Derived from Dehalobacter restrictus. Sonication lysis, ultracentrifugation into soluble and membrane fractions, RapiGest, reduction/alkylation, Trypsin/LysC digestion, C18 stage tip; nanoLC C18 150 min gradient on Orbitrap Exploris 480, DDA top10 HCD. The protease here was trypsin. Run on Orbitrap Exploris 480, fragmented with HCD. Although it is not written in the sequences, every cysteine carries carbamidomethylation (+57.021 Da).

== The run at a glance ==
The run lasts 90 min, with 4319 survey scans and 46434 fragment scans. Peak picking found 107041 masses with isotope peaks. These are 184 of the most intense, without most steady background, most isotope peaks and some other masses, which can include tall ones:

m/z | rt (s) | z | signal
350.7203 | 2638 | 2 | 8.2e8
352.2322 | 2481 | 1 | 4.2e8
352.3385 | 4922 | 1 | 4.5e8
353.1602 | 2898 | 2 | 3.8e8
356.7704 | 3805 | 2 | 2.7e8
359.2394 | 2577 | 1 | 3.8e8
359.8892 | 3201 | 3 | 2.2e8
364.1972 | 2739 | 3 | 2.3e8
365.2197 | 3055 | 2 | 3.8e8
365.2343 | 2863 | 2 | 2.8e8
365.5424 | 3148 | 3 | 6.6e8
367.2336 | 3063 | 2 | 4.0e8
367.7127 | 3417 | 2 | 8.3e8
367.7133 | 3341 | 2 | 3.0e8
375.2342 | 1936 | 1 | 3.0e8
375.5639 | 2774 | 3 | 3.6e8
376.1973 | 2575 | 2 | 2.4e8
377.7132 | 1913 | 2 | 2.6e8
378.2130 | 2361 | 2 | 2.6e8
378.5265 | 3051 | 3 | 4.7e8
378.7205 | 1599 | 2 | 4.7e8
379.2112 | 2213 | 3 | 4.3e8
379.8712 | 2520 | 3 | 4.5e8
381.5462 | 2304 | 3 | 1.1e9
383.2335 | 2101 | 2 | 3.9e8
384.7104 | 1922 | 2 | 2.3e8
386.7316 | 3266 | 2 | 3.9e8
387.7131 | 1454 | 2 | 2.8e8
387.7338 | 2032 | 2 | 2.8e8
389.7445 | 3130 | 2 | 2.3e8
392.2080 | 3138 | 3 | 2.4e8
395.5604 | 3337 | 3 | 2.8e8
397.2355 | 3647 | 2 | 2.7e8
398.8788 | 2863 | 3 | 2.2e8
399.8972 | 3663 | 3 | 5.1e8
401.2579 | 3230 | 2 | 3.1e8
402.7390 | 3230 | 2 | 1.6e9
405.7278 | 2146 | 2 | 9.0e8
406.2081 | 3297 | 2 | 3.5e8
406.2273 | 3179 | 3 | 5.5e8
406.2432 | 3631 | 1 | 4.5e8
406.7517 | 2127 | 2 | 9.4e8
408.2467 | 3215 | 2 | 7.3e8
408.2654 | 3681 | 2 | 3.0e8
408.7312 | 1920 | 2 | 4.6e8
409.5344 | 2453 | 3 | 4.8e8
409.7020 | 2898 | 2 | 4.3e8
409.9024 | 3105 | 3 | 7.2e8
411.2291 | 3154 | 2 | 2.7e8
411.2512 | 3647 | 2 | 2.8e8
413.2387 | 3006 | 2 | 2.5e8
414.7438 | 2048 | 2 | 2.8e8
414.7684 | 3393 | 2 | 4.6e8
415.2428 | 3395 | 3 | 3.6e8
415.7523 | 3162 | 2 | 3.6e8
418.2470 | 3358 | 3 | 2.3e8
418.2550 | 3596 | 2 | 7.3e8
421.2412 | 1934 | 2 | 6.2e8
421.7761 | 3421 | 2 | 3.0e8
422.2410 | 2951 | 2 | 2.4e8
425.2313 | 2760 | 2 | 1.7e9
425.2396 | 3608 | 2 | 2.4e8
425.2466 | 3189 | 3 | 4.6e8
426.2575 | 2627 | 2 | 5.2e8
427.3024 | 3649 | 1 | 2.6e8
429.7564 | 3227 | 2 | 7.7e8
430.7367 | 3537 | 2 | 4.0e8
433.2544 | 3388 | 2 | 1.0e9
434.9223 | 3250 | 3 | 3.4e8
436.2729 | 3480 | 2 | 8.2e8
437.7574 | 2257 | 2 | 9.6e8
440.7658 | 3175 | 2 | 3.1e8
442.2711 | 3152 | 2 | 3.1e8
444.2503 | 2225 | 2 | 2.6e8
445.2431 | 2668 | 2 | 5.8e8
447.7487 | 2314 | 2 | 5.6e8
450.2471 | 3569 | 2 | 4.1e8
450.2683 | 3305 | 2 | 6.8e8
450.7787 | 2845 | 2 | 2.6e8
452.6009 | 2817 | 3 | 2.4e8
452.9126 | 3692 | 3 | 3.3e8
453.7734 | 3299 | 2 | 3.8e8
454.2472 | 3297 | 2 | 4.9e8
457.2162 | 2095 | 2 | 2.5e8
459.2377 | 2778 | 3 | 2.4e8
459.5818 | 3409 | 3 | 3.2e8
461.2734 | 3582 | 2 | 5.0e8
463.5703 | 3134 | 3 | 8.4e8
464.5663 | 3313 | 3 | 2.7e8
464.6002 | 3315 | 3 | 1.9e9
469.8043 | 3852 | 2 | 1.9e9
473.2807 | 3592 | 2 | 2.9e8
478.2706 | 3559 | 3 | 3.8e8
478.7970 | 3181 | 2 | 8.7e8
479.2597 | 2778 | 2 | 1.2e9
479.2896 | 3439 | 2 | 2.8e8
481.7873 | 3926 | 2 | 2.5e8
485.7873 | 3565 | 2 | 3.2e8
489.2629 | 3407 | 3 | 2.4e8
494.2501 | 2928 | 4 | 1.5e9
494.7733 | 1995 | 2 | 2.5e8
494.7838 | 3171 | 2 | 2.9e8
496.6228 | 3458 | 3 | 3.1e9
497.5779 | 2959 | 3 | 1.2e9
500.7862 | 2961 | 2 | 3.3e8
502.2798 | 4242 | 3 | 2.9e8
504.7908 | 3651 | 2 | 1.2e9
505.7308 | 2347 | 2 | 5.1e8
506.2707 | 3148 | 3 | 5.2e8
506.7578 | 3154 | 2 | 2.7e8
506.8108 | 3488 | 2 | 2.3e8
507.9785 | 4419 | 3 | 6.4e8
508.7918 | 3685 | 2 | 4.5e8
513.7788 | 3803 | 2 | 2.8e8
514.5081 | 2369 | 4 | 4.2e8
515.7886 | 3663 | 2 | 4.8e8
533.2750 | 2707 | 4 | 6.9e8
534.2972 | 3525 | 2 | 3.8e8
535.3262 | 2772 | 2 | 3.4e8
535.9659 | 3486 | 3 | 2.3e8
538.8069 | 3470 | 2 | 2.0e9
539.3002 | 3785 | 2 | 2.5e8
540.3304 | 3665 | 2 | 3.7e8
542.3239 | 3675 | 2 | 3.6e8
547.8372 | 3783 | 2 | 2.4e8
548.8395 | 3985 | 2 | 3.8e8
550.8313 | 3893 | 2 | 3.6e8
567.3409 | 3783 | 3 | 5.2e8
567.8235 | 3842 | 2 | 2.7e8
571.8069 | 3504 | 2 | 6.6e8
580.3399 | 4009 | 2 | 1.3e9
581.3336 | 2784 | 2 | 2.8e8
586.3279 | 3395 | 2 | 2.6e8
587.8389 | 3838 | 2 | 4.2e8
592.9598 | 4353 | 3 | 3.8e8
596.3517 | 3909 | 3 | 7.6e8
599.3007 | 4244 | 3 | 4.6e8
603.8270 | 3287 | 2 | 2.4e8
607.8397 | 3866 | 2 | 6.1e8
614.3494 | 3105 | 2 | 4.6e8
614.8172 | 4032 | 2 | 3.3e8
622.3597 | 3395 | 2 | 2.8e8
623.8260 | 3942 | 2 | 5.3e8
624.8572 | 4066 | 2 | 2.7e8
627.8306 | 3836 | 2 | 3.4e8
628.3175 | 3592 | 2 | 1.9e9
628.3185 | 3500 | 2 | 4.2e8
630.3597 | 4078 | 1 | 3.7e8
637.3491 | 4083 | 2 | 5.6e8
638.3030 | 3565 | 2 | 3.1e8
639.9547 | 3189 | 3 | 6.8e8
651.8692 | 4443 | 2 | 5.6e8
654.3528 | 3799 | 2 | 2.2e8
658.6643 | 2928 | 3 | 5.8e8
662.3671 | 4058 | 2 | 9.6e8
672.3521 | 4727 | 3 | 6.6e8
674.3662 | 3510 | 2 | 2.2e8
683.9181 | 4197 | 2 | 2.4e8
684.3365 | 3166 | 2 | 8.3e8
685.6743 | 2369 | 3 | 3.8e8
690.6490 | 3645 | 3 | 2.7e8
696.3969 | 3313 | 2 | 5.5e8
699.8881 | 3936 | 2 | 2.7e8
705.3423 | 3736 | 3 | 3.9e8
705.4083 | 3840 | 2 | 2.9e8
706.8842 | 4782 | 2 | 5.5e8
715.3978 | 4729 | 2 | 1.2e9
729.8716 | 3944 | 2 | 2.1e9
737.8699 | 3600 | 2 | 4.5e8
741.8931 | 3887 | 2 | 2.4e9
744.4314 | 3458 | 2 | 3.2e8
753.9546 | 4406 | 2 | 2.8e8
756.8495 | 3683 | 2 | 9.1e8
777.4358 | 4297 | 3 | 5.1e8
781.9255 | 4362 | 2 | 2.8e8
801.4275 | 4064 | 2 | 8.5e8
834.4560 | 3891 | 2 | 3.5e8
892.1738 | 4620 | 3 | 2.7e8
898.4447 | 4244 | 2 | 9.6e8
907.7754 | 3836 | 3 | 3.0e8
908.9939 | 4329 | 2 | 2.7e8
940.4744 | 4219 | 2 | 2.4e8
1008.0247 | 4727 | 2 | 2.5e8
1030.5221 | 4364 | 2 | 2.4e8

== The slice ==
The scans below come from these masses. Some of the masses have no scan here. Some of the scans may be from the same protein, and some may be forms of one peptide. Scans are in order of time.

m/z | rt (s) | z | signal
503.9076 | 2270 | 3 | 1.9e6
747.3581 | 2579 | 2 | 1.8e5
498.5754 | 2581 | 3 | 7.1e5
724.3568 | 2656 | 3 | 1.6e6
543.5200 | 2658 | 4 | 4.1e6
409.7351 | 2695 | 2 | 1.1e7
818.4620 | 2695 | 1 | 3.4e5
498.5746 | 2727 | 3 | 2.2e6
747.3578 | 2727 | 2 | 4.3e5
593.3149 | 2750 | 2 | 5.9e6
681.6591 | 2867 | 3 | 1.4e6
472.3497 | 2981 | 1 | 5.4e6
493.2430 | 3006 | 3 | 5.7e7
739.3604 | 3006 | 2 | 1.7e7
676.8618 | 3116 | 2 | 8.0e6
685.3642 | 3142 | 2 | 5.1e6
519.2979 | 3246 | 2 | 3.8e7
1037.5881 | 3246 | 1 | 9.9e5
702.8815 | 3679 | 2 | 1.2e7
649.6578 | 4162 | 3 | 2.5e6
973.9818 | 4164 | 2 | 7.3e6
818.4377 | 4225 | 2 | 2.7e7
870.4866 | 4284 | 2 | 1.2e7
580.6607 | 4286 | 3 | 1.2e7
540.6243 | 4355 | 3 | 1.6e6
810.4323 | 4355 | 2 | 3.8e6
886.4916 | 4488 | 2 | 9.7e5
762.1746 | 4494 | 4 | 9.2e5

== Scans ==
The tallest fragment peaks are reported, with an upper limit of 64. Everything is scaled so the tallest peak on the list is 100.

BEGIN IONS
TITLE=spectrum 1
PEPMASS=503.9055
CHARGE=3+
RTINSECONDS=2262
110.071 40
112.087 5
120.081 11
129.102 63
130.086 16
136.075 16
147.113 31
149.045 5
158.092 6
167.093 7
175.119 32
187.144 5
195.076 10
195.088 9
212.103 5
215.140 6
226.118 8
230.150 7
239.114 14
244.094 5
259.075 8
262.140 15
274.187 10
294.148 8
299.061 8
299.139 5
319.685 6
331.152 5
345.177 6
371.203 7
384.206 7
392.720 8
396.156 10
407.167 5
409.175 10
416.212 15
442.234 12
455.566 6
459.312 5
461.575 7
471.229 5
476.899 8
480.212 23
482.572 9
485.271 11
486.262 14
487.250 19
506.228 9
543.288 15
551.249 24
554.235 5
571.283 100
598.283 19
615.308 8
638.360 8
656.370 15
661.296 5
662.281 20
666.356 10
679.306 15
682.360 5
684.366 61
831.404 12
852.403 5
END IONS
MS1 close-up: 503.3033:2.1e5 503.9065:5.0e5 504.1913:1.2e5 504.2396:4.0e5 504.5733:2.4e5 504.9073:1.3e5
Peak labels: 147.113: y1, 262.140: y2, 409.175: y3, 480.212: y4, 551.249: y5, 679.306: y6, 371.203: b3, 571.283: b5, 684.366: b6, 831.404: b7, 129.102: y1-H2O, 130.086: y1-NH3, 345.177: y3-CH4SO, 416.212: y4-CH4SO, 487.250: y5-CH4SO, 615.308: y6-CH4SO, 661.296: y6-H2O, 662.281: y6-NH3, 331.152: y6-H2O 2+, 120.081: b2-NH3 2+, 666.356: b6-H2O, 471.229: b8-H2O 2+, 543.288: a5, 656.370: a6, 482.572: precursor-CH4SO 3+, 112.087: immonium R-NH3
Call: VRDAEIM[+15.9949]QAAM[+15.9949]DK
Probability correct: 0.99
Runners-up: none
Protein: Amino acid-binding protein (GQ588_11135, A0A857DL44)

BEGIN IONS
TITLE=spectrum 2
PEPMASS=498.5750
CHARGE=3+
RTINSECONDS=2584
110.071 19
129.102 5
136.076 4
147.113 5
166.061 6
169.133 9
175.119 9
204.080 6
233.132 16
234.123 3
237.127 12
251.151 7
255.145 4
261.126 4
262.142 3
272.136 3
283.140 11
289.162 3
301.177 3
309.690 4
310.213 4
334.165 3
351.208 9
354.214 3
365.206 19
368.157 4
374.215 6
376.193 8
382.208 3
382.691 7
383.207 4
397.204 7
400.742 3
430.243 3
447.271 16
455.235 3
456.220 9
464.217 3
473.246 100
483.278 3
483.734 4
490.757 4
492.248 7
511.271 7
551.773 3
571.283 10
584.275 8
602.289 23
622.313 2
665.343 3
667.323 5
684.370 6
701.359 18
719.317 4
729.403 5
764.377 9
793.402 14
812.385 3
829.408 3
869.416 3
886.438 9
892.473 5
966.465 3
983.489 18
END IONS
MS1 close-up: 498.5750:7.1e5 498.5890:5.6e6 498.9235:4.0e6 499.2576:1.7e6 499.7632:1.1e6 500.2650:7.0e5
Relative to scan 1, the neutral mass is about 15.99 Da lighter. The peaks in common include that scan's b5, b6, y1 and y2. Moved by the same mass: scan 1's y4 to 464.217.
Peak labels: 147.113: y1, 262.142: y2, 464.217: y4, 571.283: b5, 684.370: b6, 129.102: y1-H2O
Call: VRDAEIM[+15.9949]QAAMDK
Probability correct: 0.85
Runners-up: anything else (0.15)
Protein: Amino acid-binding protein (GQ588_11135, A0A857DL44)
Probably mixed in: M[+15.9949]IIHPGQVEPSNR (3+, m/z 498.59): 175.119: y1, 261.126: b2, 289.162: y2, 376.193: y3, 473.246: y4, 511.271: b4, 602.289: y5, 665.343: b6, 701.359: y6, 793.402: b7, 886.438: y8, 892.473: b8, 983.489: y9

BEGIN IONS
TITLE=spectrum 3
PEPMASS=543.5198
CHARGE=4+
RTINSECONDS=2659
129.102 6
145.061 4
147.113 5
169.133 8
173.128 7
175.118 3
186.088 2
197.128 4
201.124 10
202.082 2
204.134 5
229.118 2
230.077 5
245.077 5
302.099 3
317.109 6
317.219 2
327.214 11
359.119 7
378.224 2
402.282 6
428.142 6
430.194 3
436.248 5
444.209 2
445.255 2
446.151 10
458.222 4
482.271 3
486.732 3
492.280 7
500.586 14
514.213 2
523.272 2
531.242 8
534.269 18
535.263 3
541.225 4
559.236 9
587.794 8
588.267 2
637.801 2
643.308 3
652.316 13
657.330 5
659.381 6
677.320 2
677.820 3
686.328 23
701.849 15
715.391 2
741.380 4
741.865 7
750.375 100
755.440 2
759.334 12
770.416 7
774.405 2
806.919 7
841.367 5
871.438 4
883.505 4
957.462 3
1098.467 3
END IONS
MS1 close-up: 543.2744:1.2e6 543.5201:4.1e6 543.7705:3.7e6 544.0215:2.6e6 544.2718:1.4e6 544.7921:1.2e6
Peak labels: no assignments
Call: unknown

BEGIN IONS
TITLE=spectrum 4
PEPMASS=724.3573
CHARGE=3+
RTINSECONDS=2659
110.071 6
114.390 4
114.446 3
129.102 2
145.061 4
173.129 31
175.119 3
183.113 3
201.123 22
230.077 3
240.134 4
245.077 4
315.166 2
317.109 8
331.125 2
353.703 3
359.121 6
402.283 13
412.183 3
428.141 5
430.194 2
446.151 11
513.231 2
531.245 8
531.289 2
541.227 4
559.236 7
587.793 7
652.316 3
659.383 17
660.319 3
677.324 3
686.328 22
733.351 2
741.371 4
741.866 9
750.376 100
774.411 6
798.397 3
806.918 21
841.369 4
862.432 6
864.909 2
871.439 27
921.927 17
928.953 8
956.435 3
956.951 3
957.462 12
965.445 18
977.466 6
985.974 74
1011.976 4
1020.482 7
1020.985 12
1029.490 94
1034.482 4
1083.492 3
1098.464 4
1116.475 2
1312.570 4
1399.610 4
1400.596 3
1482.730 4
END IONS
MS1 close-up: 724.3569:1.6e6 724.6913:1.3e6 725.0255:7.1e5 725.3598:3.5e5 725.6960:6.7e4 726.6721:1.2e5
Peak labels: no assignments
Call: no peptide assigned

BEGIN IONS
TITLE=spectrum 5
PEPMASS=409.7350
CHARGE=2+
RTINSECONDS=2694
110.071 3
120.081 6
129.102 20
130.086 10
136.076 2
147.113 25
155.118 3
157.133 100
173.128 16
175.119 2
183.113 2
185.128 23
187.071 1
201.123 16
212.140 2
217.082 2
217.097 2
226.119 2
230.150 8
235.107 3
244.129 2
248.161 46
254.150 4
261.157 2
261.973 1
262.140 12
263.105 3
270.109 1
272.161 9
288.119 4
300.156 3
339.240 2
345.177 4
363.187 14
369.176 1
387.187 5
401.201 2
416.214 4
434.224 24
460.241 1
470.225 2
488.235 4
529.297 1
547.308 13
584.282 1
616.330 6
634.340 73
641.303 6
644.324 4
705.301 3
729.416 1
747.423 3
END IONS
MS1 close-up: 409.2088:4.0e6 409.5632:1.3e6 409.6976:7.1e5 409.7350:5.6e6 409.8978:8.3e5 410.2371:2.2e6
Peak labels: 147.113: y1, 248.161: y2, 363.187: y3, 434.224: y4, 547.308: y5, 634.340: y6, 747.423: y7, 185.128: b2, 272.161: b3, 129.102: y1-H2O, 130.086: y1-NH3, 230.150: y2-H2O, 345.177: y3-H2O, 416.214: y4-H2O, 529.297: y5-H2O, 616.330: y6-H2O, 729.416: y7-H2O, 254.150: b3-H2O, 157.133: a2, 173.128: int(LS-CO), 183.113: int(LS-H2O), 187.071: int(AD), 201.123: int(LS), 217.082: int(DT), 270.109: int(ADT-H2O), 288.119: int(ADT), 300.156: int(LAD), 387.187: int(SLAD), 401.201: int(LADT)
Call: ALSLADTK
Probability correct: 0.99
Runners-up: none
Protein: Amino acid-binding protein (GQ588_11135, A0A857DL44)

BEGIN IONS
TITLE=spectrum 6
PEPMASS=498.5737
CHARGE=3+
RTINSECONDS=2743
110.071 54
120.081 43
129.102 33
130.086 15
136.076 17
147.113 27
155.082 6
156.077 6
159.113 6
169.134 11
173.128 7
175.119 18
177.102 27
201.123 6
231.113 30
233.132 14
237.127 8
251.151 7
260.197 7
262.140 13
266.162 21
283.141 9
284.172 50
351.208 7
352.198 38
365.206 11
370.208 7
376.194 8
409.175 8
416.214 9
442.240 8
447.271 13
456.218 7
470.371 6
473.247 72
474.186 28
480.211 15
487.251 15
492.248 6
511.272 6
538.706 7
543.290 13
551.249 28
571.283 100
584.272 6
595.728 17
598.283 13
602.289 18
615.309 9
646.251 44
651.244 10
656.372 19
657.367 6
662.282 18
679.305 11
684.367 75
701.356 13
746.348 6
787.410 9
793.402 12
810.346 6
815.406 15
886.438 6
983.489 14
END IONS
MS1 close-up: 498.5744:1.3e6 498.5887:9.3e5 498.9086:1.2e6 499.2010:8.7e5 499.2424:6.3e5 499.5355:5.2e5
The same precursor as scan 2, but 3 min later. A modification may sit on another residue here, which would move the fragments between the two sites. Recurring here: scan 2's b5, b6, y1 and y2.
Peak labels: 147.113: y1, 262.140: y2, 409.175: y3, 480.211: y4, 551.249: y5, 679.305: y6, 810.346: y7, 442.240: b4, 571.283: b5, 684.367: b6, 815.406: b7, 129.102: y1-H2O, 130.086: y1-NH3, 416.214: y4-CH4SO, 487.251: y5-CH4SO, 615.309: y6-CH4SO, 662.282: y6-NH3, 746.348: y7-CH4SO, 120.081: b2-NH3 2+, 177.102: b3-H2O 2+, 543.290: a5, 656.372: a6, 787.410: a7
Call: VRDAEIMQAAM[+15.9949]DK
Probability correct: 0.99
Runners-up: none
Protein: Amino acid-binding protein (GQ588_11135, A0A857DL44)
Probably mixed in: M[+15.9949]IIHPGQVEPSNR (3+, m/z 498.59): 175.119: y1, 376.194: y3, 473.247: y4, 511.272: b4, 602.289: y5, 701.356: y6, 793.402: b7, 886.438: y8, 983.489: y9

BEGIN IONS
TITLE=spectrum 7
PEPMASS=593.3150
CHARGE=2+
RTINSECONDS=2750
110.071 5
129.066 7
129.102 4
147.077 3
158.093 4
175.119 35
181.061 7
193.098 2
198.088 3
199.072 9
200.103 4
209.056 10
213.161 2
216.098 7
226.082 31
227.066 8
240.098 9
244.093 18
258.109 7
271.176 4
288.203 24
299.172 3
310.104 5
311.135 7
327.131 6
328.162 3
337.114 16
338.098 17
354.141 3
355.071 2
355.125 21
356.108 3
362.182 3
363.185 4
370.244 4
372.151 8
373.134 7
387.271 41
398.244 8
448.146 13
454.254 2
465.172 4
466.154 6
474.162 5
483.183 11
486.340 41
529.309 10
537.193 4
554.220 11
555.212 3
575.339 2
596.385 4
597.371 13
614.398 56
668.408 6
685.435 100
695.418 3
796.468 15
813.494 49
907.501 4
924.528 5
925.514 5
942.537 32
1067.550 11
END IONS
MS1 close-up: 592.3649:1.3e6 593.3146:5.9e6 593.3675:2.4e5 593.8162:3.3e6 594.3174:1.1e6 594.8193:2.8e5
Peak labels: 175.119: y1, 288.203: y2, 387.271: y3, 486.340: y4, 614.398: y5, 685.435: y6, 813.494: y7, 942.537: y8, 244.093: b2, 373.134: b3, 158.093: y1-NH3, 271.176: y2-NH3, 370.244: y3-NH3, 597.371: y5-NH3, 668.408: y6-NH3, 796.468: y7-NH3, 924.528: y8-H2O, 925.514: y8-NH3, 226.082: b2-H2O, 227.066: b2-NH3, 355.125: b3-H2O, 356.108: b3-NH3, 483.183: b4-H2O, 554.220: b5-H2O, 216.098: a2, 200.103: int(QA), 213.161: int(VL), 240.098: int(EQ-H2O), 258.109: int(EQ), 299.172: int(AQV), 328.162: int(QAQ), 354.141: int(NEQ-H2O), 372.151: int(NEQ)
Call: ENEQAQVVLR
Probability correct: 0.99
Runners-up: none
Protein: Amino acid-binding protein (GQ588_11135, A0A857DL44)

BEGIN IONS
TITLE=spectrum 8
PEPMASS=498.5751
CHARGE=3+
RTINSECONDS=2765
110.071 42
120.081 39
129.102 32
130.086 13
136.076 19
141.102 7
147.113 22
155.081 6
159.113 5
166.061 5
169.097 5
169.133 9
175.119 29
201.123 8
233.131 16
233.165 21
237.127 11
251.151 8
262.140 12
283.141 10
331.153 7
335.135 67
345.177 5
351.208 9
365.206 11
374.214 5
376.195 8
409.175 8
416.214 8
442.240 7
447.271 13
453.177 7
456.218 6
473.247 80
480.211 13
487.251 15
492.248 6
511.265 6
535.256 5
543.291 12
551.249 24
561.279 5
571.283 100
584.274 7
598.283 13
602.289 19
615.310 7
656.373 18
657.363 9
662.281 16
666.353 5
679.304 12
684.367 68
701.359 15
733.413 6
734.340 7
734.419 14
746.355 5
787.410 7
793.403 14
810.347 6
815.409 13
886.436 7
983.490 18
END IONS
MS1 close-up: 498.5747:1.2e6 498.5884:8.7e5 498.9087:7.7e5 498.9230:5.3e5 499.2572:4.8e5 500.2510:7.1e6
The same precursor as scan 2, but 3 min later. A modification may sit on another residue here, which would move the fragments between the two sites. Recurring here: that scan's b5, b6, y1 and y2.
Peak labels: 147.113: y1, 262.140: y2, 409.175: y3, 480.211: y4, 551.249: y5, 679.304: y6, 810.347: y7, 442.240: b4, 571.283: b5, 684.367: b6, 815.409: b7, 129.102: y1-H2O, 130.086: y1-NH3, 345.177: y3-CH4SO, 416.214: y4-CH4SO, 487.251: y5-CH4SO, 615.310: y6-CH4SO, 662.281: y6-NH3, 331.153: y6-H2O 2+, 746.355: y7-CH4SO, 120.081: b2-NH3 2+, 666.353: b6-H2O, 543.291: a5, 656.373: a6, 787.410: a7
Call: VRDAEIMQAAM[+15.9949]DK
Probability correct: 0.99
Runners-up: none
Protein: Amino acid-binding protein (GQ588_11135, A0A857DL44)
Probably mixed in: M[+15.9949]IIHPGQVEPSNR (3+, m/z 498.59): 175.119: y1, 376.195: y3, 473.247: y4, 602.289: y5, 701.359: y6, 793.403: b7, 886.436: y8, 983.490: y9

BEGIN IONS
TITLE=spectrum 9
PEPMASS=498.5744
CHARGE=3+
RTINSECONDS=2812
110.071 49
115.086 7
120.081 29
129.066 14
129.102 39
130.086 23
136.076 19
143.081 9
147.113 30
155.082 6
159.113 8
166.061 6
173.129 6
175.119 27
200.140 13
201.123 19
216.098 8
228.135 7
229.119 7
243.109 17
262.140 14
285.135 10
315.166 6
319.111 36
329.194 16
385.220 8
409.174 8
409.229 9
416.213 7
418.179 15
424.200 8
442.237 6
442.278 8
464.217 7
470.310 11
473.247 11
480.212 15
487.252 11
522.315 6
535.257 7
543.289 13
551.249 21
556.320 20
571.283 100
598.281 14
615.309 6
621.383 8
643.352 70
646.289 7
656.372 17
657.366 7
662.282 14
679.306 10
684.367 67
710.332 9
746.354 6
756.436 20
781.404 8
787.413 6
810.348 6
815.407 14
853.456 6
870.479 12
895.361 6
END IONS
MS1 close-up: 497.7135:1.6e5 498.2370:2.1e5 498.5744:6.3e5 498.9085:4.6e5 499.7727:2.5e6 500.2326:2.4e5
Same precursor as scan 2, but 4 min later. A modification may sit on another residue here, which would move the fragments between the two sites. Shared peaks include scan 2's b5, b6, y1 and y2.
Peak labels: 147.113: y1, 262.140: y2, 409.174: y3, 480.212: y4, 551.249: y5, 679.306: y6, 810.348: y7, 442.237: b4, 571.283: b5, 684.367: b6, 815.407: b7, 129.102: y1-H2O, 130.086: y1-NH3, 416.213: y4-CH4SO, 487.252: y5-CH4SO, 615.309: y6-CH4SO, 662.282: y6-NH3, 746.354: y7-CH4SO, 120.081: b2-NH3 2+, 543.289: a5, 656.372: a6, 787.413: a7
Call: VRDAEIMQAAM[+15.9949]DK
Probability correct: 0.99
Runners-up: none
Protein: Amino acid-binding protein (GQ588_11135, A0A857DL44)

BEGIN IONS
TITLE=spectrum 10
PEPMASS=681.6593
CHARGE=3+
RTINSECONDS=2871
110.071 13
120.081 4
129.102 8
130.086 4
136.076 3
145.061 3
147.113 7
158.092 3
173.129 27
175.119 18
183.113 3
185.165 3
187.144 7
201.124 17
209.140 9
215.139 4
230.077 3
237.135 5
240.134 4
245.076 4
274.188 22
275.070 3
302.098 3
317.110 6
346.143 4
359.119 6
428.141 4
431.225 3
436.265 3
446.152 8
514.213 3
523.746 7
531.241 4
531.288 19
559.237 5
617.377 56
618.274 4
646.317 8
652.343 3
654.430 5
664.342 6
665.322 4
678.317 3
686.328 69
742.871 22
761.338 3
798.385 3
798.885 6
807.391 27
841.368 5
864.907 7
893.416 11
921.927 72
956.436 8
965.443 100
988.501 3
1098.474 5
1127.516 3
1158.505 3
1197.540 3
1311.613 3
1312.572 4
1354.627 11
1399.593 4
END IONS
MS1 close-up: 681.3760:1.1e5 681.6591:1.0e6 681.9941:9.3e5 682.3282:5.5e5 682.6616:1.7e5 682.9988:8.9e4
Peak labels: no assignments
Call: no peptide assigned

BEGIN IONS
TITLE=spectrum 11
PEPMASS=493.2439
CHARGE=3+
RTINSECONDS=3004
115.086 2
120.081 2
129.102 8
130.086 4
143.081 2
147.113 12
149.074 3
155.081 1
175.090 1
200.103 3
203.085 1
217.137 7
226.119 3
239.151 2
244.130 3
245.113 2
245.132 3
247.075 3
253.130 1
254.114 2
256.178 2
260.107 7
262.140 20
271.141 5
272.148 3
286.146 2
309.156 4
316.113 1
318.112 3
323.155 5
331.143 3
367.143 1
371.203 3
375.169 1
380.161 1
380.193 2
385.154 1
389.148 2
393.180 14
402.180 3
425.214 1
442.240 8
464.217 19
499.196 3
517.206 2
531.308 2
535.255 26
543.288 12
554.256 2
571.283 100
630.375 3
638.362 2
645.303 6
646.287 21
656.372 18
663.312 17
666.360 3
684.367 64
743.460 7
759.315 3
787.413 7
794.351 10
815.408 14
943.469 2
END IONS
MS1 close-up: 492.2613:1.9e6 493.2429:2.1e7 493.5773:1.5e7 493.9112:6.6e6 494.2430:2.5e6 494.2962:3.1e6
Compared with scan 6, the neutral mass is about 15.99 Da lighter. Shared peaks include that scan's b4, b5, b6, b7, y1 and y2. Shifted by that mass: that scan's y3 to 393.180, y4 to 464.217, y5 to 535.255, y6 to 663.312, y7 to 794.351.
Peak labels: 147.113: y1, 262.140: y2, 393.180: y3, 464.217: y4, 535.255: y5, 663.312: y6, 794.351: y7, 554.256: y10 2+, 256.178: b2, 371.203: b3, 442.240: b4, 571.283: b5, 286.146: b5 2+, 684.367: b6, 815.408: b7, 943.469: b8, 129.102: y1-H2O, 130.086: y1-NH3, 244.130: y2-H2O, 245.113: y2-NH3, 375.169: y3-H2O, 645.303: y6-H2O, 646.287: y6-NH3, 323.155: y6-H2O 2+, 239.151: b2-NH3, 120.081: b2-NH3 2+, 425.214: b4-NH3, 666.360: b6-H2O, 543.288: a5, 656.372: a6, 787.413: a7, 115.086: int(AA-CO), 143.081: int(AA), 175.090: int(AM-CO), 200.103: int(QA), 203.085: int(AM), 217.137: int(IM-CO), 245.132: int(IM), 247.075: int(MD), 260.107: int(MQ), 271.141: int(QAA), 316.113: int(DAE), 318.112: int(AMD), 331.143: int(MQA), 389.148: int(AAMD), 402.180: int(MQAA)
Call: VRDAEIMQAAMDK
Probability correct: 0.99
Runners-up: none
Protein: Amino acid-binding protein (GQ588_11135, A0A857DL44)

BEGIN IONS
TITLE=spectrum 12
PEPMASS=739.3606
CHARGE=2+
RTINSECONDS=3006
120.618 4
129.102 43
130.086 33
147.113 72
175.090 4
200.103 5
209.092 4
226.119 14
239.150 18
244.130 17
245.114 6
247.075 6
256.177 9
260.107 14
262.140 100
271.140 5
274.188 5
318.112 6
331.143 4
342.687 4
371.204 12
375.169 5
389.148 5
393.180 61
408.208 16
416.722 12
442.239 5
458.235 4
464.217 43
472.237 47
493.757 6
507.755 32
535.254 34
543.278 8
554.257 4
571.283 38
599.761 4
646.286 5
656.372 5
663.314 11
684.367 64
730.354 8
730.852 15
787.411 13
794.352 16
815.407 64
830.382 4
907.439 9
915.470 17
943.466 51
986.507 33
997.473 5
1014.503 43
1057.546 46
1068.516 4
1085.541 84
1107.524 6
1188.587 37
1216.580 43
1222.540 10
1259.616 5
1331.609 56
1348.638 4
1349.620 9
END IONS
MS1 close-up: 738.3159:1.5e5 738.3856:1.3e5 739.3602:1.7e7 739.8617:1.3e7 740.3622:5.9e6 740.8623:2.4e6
Same neutral mass as scan 11, at another charge and at about the same time. Shared peaks include that scan's y1, y2, y3, y4, y5, y6, y7 and y10 2+.
Peak labels: 147.113: y1, 262.140: y2, 393.180: y3, 464.217: y4, 535.254: y5, 663.314: y6, 794.352: y7, 907.439: y8, 1107.524: y10, 554.257: y10 2+, 1222.540: y11, 256.177: b2, 371.204: b3, 442.239: b4, 571.283: b5, 684.367: b6, 342.687: b6 2+, 815.407: b7, 408.208: b7 2+, 943.466: b8, 472.237: b8 2+, 1014.503: b9, 507.755: b9 2+, 1085.541: b10, 543.278: b10 2+, 1216.580: b11, 1331.609: b12, 129.102: y1-H2O, 130.086: y1-NH3, 244.130: y2-H2O, 245.114: y2-NH3, 375.169: y3-H2O, 646.286: y6-NH3, 239.150: b2-NH3, 997.473: b9-NH3, 1068.516: b10-NH3, 656.372: a6, 787.411: a7, 915.470: a8, 986.507: a9, 1057.546: a10, 1188.587: a11, 730.354: precursor-H2O 2+, 730.852: precursor-NH3 2+, 200.103: int(QA), 247.075: int(MD), 260.107: int(MQ), 271.140: int(QAA), 318.112: int(AMD), 331.143: int(MQA), 389.148: int(AAMD)
Call: VRDAEIMQAAMDK
Probability correct: 0.99
Runners-up: none
Protein: Amino acid-binding protein (GQ588_11135, A0A857DL44)

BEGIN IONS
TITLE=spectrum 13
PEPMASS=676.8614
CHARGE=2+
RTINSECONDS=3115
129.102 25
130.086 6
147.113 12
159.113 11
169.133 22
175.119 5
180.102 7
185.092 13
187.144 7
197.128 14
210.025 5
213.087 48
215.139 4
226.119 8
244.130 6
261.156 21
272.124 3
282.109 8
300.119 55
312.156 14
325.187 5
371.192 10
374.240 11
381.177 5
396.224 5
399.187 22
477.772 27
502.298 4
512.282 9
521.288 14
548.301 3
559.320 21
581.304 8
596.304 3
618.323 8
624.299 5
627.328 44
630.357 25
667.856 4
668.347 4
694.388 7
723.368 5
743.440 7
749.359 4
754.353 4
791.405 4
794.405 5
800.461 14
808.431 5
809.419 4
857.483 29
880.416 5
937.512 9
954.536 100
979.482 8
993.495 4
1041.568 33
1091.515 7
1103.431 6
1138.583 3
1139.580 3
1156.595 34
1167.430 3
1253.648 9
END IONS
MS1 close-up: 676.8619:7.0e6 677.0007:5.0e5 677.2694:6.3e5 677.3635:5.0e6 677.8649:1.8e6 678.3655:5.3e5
Peak labels: 147.113: y1, 261.156: y2, 374.240: y3, 502.298: y4, 559.320: y5, 630.357: y6, 743.440: y7, 800.461: y8, 857.483: y9, 954.536: y10, 477.772: y10 2+, 1041.568: y11, 521.288: y11 2+, 1156.595: y12, 1253.648: y13, 627.328: y13 2+, 197.128: b2, 312.156: b3, 399.187: b4, 723.368: b8, 794.405: b9, 979.482: b11, 129.102: y1-H2O, 130.086: y1-NH3, 244.130: y2-NH3, 937.512: y10-NH3, 512.282: y11-H2O 2+, 1138.583: y12-H2O, 618.323: y13-H2O 2+, 381.177: b4-H2O, 169.133: a2, 371.192: a4, 667.856: precursor-H2O 2+, 668.347: precursor-NH3 2+, 185.092: int(SP), 213.087: int(PD), 282.109: int(PDS-H2O), 300.119: int(PDS), 325.187: int(PGGL), 396.224: int(PGGLA), 1139.580: y12-H2O isotope
Call: VPDSPGGLAGQLNK
Probability correct: 0.99
Runners-up: none
Protein: Amino acid-binding protein (GQ588_11135, A0A857DL44)

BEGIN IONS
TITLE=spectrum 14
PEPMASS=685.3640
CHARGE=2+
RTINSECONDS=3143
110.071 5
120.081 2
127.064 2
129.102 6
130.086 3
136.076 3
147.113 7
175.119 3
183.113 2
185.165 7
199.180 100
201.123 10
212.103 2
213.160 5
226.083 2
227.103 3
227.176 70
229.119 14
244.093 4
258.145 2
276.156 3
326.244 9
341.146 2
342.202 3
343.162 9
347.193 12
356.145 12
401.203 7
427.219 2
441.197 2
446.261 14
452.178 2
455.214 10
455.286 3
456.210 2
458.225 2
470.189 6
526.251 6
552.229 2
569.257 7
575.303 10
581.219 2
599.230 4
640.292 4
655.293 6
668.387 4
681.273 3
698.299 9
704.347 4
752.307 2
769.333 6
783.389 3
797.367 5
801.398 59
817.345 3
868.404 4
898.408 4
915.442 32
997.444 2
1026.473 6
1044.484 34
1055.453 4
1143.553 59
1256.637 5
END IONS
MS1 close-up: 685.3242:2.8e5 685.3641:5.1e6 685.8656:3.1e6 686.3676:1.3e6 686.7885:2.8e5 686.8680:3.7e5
Peak labels: 147.113: y1, 276.156: y2, 347.193: y3, 446.261: y4, 575.303: y5, 704.347: y6, 801.398: y7, 401.203: y7 2+, 915.442: y8, 458.225: y8 2+, 1044.484: y9, 1143.553: y10, 1256.637: y11, 227.176: b2, 326.244: b3, 455.286: b4, 129.102: y1-H2O, 130.086: y1-NH3, 258.145: y2-H2O, 783.389: y7-H2O, 898.408: y8-NH3, 1026.473: y9-H2O, 199.180: a2, 185.165: int(IV-CO), 201.123: int(VE-CO), 212.103: int(NP), 213.160: int(IV), 226.083: int(EN-H2O), 227.103: int(PE), 229.119: int(VE), 244.093: int(EN), 341.146: int(ENP), 342.202: int(IVE), 343.162: int(VEN), 356.145: int(PEE), 455.214: int(PEEV), 470.189: int(ENPE), 526.251: int(PEEVA), 655.293: int(PEEVAE)
Call: IIVENPEEVAEK
Probability correct: 0.99
Runners-up: none
Protein: Amino acid-binding protein (GQ588_11135, A0A857DL44)

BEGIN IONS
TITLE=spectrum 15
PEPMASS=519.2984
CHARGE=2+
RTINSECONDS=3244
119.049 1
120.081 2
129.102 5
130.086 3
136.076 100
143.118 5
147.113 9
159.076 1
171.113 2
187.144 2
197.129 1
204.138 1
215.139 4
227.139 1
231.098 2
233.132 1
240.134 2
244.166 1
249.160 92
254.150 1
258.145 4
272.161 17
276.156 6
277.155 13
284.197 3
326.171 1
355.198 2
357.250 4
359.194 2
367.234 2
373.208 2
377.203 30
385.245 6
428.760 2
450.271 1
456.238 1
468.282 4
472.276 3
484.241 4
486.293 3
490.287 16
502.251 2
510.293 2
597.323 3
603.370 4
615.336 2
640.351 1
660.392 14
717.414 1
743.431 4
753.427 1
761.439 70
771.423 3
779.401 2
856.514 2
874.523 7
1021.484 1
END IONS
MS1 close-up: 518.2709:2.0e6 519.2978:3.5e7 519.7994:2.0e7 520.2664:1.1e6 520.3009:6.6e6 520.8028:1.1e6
Peak labels: 147.113: y1, 276.156: y2, 377.203: y3, 490.287: y4, 603.370: y5, 660.392: y6, 761.439: y7, 874.523: y8, 277.155: b2, 129.102: y1-H2O, 130.086: y1-NH3, 258.145: y2-H2O, 359.194: y3-H2O, 472.276: y4-H2O, 743.431: y7-H2O, 856.514: y8-H2O, 428.760: y8-H2O 2+, 249.160: a2, 510.293: precursor-H2O 2+, 143.118: int(GI-CO), 159.076: int(TG), 171.113: int(GI), 187.144: int(IT-CO), 197.129: int(IT-H2O), 215.139: int(IT), 231.098: int(TE), 254.150: int(ITG-H2O), 272.161: int(ITG), 284.197: int(GII), 385.245: int(ITGI), 136.076: immonium Y
Call: YITGIITEK
Probability correct: 0.99
Runners-up: none
Protein: Methylthioribose-1-phosphate isomerase (mtnA, A0A857DII7)

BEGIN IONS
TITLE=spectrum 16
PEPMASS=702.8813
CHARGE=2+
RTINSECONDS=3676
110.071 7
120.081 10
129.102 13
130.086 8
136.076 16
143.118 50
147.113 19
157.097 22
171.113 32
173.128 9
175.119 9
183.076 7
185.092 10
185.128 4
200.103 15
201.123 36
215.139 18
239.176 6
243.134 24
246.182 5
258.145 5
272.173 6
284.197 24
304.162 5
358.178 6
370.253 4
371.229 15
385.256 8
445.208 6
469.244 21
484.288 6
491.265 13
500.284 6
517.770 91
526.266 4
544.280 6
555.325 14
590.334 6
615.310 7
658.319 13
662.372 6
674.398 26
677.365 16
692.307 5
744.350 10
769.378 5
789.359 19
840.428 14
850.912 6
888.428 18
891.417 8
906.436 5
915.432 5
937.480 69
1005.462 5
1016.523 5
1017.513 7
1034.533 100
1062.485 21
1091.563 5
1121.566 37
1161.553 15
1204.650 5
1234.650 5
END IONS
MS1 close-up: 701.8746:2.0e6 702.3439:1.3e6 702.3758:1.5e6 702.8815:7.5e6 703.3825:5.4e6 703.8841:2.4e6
Peak labels: 147.113: y1, 246.182: y2, 491.265: y4, 590.334: y5, 677.365: y6, 840.428: y7, 937.480: y8, 469.244: y8 2+, 1034.533: y9, 517.770: y9 2+, 1121.566: y10, 1234.650: y11, 171.113: b2, 284.197: b3, 371.229: b4, 129.102: y1-H2O, 130.086: y1-NH3, 1016.523: y9-H2O, 1017.513: y9-NH3, 143.118: a2, 157.097: int(SP-CO), 173.128: int(IS-CO), 185.092: int(SP), 201.123: int(IS), 358.178: int(PPY), 445.208: int(SPPY), 544.280: int(PPYSV), 658.319: int(PPYSVN), 692.307: int(PYSVNM), 136.076: immonium Y
Call: GIISPPYSVNMVK
Probability correct: 0.99
Runners-up: none
Protein: Methylthioribose-1-phosphate isomerase (mtnA, A0A857DII7)

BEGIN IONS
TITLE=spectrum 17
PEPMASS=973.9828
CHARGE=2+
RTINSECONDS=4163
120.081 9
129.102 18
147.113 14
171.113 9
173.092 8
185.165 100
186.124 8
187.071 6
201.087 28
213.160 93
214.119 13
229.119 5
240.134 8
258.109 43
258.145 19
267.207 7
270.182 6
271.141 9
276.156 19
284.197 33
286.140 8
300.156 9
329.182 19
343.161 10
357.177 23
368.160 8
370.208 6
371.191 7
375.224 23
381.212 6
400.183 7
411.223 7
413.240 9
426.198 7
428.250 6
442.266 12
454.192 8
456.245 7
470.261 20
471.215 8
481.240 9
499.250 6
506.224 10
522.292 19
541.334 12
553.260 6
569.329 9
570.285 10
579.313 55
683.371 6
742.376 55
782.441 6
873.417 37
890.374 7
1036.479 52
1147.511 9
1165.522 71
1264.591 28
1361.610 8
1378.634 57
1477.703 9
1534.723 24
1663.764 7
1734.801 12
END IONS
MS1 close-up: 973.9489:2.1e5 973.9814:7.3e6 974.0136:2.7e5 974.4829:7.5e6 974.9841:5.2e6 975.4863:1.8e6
Peak labels: 147.113: y1, 276.156: y2, 375.224: y3, 522.292: y4, 579.313: y5, 742.376: y6, 873.417: y7, 1036.479: y8, 1165.522: y9, 1264.591: y10, 1378.634: y11, 1477.703: y12, 1534.723: y13, 1663.764: y14, 1734.801: y15, 213.160: b2, 284.197: b3, 413.240: b4, 470.261: b5, 569.329: b6, 683.371: b7, 782.441: b8, 129.102: y1-H2O, 258.145: y2-H2O, 1147.511: y9-H2O, 1361.610: y11-NH3, 185.165: a2, 442.266: a5, 541.334: a6, 171.113: int(VA), 173.092: int(AE-CO), 186.124: int(VN-CO), 187.071: int(EG), 201.087: int(AE), 214.119: int(VN), 229.119: int(VE), 258.109: int(AEG), 271.141: int(GVN), 286.140: int(EGV), 300.156: int(VAE), 343.161: int(NVE), 357.177: int(VAEG), 368.160: int(YGF), 370.208: int(GVNV), 400.183: int(EGVN), 506.224: int(NVEY), 120.081: immonium F
Call: LVAEGVNVEYMYGFVEK
Probability correct: 0.99
Runners-up: none
Protein: Amino acid-binding protein (GQ588_11135, A0A857DL44)

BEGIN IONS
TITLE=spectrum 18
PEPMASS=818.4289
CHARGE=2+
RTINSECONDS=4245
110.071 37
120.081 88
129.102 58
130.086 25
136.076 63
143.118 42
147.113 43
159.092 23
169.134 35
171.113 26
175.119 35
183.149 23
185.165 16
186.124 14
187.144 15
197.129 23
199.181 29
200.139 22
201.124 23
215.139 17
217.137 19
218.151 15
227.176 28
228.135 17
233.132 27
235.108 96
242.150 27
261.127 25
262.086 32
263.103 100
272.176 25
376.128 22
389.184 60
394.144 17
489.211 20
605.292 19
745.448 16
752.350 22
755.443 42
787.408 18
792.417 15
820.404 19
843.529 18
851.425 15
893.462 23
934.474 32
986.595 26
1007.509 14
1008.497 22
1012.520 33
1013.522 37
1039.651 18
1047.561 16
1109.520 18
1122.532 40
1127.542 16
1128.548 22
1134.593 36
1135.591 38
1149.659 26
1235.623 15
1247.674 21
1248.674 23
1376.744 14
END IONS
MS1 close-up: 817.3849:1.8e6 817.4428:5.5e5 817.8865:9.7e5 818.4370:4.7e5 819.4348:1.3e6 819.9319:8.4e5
Peak labels: 175.119: y1, 787.408: y7, 934.474: y8, 1047.561: y9, 1134.593: y10, 1247.674: y11, 261.127: b2, 389.184: b3, 197.129: b2-CH4SO, 233.132: a2, 120.081: immonium F, 1135.591: y10 isotope, 1248.674: y11 isotope
Call: M[+15.9949]LQLSIFLENAQGR
Probability correct: 0.99
Runners-up: none
Protein: Amino acid-binding protein (GQ588_11135, A0A857DL44)
Probably mixed in: GIMTLNDTGNFIWR (2+, m/z 819.41): 171.113: b2, 792.417: y6, 893.462: y7, 1008.497: y8, 1122.532: y9, 1235.623: y10

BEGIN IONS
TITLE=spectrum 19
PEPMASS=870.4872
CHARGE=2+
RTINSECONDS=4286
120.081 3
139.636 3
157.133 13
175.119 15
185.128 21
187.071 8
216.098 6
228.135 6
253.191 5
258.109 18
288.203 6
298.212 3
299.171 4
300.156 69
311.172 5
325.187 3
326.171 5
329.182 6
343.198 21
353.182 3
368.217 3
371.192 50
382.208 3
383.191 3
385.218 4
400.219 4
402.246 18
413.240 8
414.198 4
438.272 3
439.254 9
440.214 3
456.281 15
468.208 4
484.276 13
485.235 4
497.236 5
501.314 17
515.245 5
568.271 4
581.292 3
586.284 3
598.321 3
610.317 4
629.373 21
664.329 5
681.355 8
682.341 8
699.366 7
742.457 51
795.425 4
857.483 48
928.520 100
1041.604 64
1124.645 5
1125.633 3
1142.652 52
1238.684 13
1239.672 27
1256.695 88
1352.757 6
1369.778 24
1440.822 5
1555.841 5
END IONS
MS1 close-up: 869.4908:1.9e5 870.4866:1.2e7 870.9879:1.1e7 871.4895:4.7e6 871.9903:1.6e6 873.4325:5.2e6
Peak labels: 175.119: y1, 288.203: y2, 402.246: y3, 501.314: y4, 629.373: y5, 742.457: y6, 857.483: y7, 928.520: y8, 1041.604: y9, 1142.652: y10, 1256.695: y11, 1369.778: y12, 1440.822: y13, 1555.841: y14, 185.128: b2, 300.156: b3, 371.192: b4, 484.276: b5, 598.321: b6, 699.366: b7, 385.218: y3-NH3, 1124.645: y10-H2O, 1125.633: y10-NH3, 1238.684: y11-H2O, 1352.757: y12-NH3, 353.182: b4-H2O, 581.292: b6-NH3, 681.355: b7-H2O, 682.341: b7-NH3, 795.425: b8-NH3, 157.133: a2, 343.198: a4, 456.281: a5, 187.071: int(AD), 216.098: int(NT), 228.135: int(LN), 258.109: int(ADA), 299.171: int(ALN), 311.172: int(LNT-H2O), 329.182: int(LNT), 400.219: int(ALNT), 413.240: int(LADL), 414.198: int(DALN)
Call: LADALNTLADLQVNIR
Probability correct: 0.99
Runners-up: none
Protein: Amino acid-binding protein (GQ588_11135, A0A857DL44)

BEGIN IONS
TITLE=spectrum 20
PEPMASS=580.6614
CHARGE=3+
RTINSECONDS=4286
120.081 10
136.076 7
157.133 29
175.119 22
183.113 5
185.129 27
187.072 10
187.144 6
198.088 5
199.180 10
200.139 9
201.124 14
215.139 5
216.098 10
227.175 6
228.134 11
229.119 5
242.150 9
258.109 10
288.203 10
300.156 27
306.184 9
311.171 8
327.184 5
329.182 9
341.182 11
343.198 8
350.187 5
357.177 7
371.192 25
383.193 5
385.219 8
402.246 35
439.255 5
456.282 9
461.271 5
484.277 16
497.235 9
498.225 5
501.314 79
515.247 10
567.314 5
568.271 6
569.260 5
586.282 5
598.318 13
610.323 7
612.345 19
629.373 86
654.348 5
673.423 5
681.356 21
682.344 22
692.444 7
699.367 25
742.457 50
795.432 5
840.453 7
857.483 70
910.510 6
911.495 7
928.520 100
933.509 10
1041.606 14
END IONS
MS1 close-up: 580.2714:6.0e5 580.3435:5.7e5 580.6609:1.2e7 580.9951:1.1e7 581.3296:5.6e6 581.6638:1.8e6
The same neutral mass as scan 19, in a different charge state and at about the same time. Shared peaks include scan 19's y2, y3, y4, y5, y6, y7, y8 and y9.
Peak labels: 175.119: y1, 288.203: y2, 402.246: y3, 501.314: y4, 629.373: y5, 742.457: y6, 857.483: y7, 928.520: y8, 1041.606: y9, 185.129: b2, 300.156: b3, 371.192: b4, 484.277: b5, 598.318: b6, 699.367: b7, 385.219: y3-NH3, 612.345: y5-NH3, 840.453: y7-NH3, 910.510: y8-H2O, 911.495: y8-NH3, 681.356: b7-H2O, 682.344: b7-NH3, 795.432: b8-NH3, 157.133: a2, 343.198: a4, 456.282: a5, 187.072: int(AD), 187.144: int(TL-CO), 198.088: int(NT-H2O), 200.139: int(LN-CO), 201.124: int(DL-CO), 215.139: int(TL), 216.098: int(NT), 228.134: int(LN), 229.119: int(DL), 242.150: int(LQ), 258.109: int(ADA), 311.171: int(LNT-H2O), 329.182: int(LNT), 357.177: int(DLQ)
Call: LADALNTLADLQVNIR
Probability correct: 0.99
Runners-up: none
Protein: Amino acid-binding protein (GQ588_11135, A0A857DL44)

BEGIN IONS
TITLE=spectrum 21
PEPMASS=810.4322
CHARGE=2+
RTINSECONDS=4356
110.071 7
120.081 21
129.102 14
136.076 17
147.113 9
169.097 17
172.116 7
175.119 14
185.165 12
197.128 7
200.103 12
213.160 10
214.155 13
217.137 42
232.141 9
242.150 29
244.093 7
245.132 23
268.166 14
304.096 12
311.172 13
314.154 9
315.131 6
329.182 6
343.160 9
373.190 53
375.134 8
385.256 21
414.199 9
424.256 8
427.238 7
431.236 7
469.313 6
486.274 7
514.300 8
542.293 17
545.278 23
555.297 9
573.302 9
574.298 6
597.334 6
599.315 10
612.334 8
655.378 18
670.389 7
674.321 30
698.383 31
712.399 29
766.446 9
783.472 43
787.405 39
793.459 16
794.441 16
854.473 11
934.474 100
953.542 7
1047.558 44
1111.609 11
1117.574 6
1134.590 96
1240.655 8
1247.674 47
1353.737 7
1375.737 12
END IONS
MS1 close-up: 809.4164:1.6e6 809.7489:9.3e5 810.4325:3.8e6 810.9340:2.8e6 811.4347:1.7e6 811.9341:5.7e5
Relative to scan 18, this peptide measures about 15.99 Da lighter. The peaks in common include scan 18's y1, y7, y8, y9, y10 and y11. Moved by the same mass: scan 18's b2 to 245.132, b3 to 373.190.
Peak labels: 175.119: y1, 232.141: y2, 431.236: y4, 545.278: y5, 674.321: y6, 787.405: y7, 934.474: y8, 1047.558: y9, 1134.590: y10, 1247.674: y11, 1375.737: y12, 245.132: b2, 373.190: b3, 486.274: b4, 573.302: b5, 555.297: b5-H2O, 217.137: a2, 200.103: int(AQ), 214.155: int(LQ-CO), 242.150: int(LQ), 244.093: int(EN), 311.172: int(QLS-H2O), 315.131: int(ENA), 329.182: int(QLS), 120.081: immonium F
Call: MLQLSIFLENAQGR
Probability correct: 0.99
Runners-up: none
Protein: Amino acid-binding protein (GQ588_11135, A0A857DL44)

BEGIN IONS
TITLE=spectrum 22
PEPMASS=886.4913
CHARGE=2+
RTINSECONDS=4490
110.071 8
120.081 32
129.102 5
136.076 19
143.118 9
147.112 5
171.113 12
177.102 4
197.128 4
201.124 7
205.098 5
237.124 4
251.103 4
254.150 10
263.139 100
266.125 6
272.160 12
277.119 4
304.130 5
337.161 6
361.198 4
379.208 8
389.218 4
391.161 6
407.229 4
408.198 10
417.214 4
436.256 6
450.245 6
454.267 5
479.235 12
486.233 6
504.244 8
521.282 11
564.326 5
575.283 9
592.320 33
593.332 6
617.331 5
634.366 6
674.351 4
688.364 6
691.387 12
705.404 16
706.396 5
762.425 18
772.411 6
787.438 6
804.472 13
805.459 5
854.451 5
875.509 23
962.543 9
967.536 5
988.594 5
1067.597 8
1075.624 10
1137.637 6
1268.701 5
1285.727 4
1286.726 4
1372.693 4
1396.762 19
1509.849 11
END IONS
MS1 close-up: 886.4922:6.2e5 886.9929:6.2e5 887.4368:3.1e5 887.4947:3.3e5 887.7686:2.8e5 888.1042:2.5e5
Peak labels: 263.139: y2, 854.451: y8, 967.536: y9, 1137.637: y11, 171.113: b2, 272.160: b3, 1268.701: b13, 1396.762: b14, 1509.849: b15, 254.150: b3-H2O, 417.214: b4-H2O, 504.244: b5-H2O, 617.331: b6-H2O, 688.364: b7-H2O, 787.438: b8-H2O, 143.118: a2, 201.124: int(SL), 251.103: int(YS), 266.125: int(HQ), 337.161: int(AHQ), 379.208: int(HQI), 408.198: int(AAHQ), 450.245: int(AHQI), 110.071: immonium H, 120.081: immonium F, 136.076: immonium Y
Call: IGTYSLAVLAAAHQIPF
Probability correct: 0.99
Runners-up: none
Protein: Methylthioribose-1-phosphate isomerase (mtnA, A0A857DII7)

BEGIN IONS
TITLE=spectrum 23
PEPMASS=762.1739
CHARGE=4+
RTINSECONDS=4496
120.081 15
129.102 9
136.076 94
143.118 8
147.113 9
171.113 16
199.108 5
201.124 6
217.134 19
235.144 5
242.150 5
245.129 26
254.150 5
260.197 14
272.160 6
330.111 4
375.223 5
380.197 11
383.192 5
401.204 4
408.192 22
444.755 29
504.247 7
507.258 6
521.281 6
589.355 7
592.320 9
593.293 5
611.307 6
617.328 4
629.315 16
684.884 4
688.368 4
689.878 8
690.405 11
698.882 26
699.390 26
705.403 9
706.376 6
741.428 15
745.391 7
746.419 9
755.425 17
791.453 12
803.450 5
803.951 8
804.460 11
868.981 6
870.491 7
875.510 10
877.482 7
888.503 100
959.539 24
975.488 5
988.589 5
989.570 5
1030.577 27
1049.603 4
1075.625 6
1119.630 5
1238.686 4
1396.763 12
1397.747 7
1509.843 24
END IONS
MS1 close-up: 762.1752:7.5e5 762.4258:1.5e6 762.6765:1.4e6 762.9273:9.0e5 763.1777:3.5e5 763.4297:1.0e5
Peak labels: no assignments
Call: unknown

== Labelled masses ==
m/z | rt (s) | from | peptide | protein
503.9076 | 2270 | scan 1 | VRDAEIM[+15.9949]QAAM[+15.9949]DK | Amino acid-binding protein (A0A857DL44)
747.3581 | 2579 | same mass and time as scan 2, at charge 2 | VRDAEIM[+15.9949]QAAMDK | Amino acid-binding protein (A0A857DL44)
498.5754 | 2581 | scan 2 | VRDAEIM[+15.9949]QAAMDK | Amino acid-binding protein (A0A857DL44)
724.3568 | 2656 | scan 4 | no label | -
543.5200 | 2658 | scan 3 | no label | -
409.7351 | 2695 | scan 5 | ALSLADTK | Amino acid-binding protein (A0A857DL44)
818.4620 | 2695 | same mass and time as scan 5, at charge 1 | ALSLADTK | Amino acid-binding protein (A0A857DL44)
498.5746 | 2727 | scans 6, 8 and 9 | VRDAEIMQAAM[+15.9949]DK | Amino acid-binding protein (A0A857DL44)
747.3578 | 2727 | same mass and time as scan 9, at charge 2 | VRDAEIMQAAM[+15.9949]DK | Amino acid-binding protein (A0A857DL44)
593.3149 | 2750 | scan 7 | ENEQAQVVLR | Amino acid-binding protein (A0A857DL44)
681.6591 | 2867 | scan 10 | no label | -
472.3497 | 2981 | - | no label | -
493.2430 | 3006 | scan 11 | VRDAEIMQAAMDK | Amino acid-binding protein (A0A857DL44)
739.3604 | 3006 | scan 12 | VRDAEIMQAAMDK | Amino acid-binding protein (A0A857DL44)
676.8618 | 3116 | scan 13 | VPDSPGGLAGQLNK | Amino acid-binding protein (A0A857DL44)
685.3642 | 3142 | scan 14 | IIVENPEEVAEK | Amino acid-binding protein (A0A857DL44)
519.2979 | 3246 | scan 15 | YITGIITEK | mtnA
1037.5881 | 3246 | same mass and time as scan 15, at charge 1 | YITGIITEK | mtnA
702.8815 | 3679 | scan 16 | GIISPPYSVNMVK | mtnA
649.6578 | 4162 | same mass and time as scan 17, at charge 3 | LVAEGVNVEYMYGFVEK | Amino acid-binding protein (A0A857DL44)
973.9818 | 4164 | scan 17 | LVAEGVNVEYMYGFVEK | Amino acid-binding protein (A0A857DL44)
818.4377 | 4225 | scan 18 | M[+15.9949]LQLSIFLENAQGR | Amino acid-binding protein (A0A857DL44)
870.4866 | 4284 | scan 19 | LADALNTLADLQVNIR | Amino acid-binding protein (A0A857DL44)
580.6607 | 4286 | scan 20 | LADALNTLADLQVNIR | Amino acid-binding protein (A0A857DL44)
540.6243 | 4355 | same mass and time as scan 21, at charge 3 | MLQLSIFLENAQGR | Amino acid-binding protein (A0A857DL44)
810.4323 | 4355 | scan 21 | MLQLSIFLENAQGR | Amino acid-binding protein (A0A857DL44)
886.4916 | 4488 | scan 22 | IGTYSLAVLAAAHQIPF | mtnA
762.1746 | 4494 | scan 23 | no label | -

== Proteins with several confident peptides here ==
- Scans 1, 2, 5, 6, 7, 8, 9, 11, 12, 13, 14, 17, 18, 19, 20 and 21: 8 peptides of Amino acid-binding protein (GQ588_11135, A0A857DL44). These scans cover residues 1-38, 45-56 and 74-127 of its 131 residues.
- Scans 15, 16 and 22: 3 peptides of Methylthioribose-1-phosphate isomerase (mtnA, A0A857DII7). These scans cover residues 247-263 and 319-340 of its 344 residues.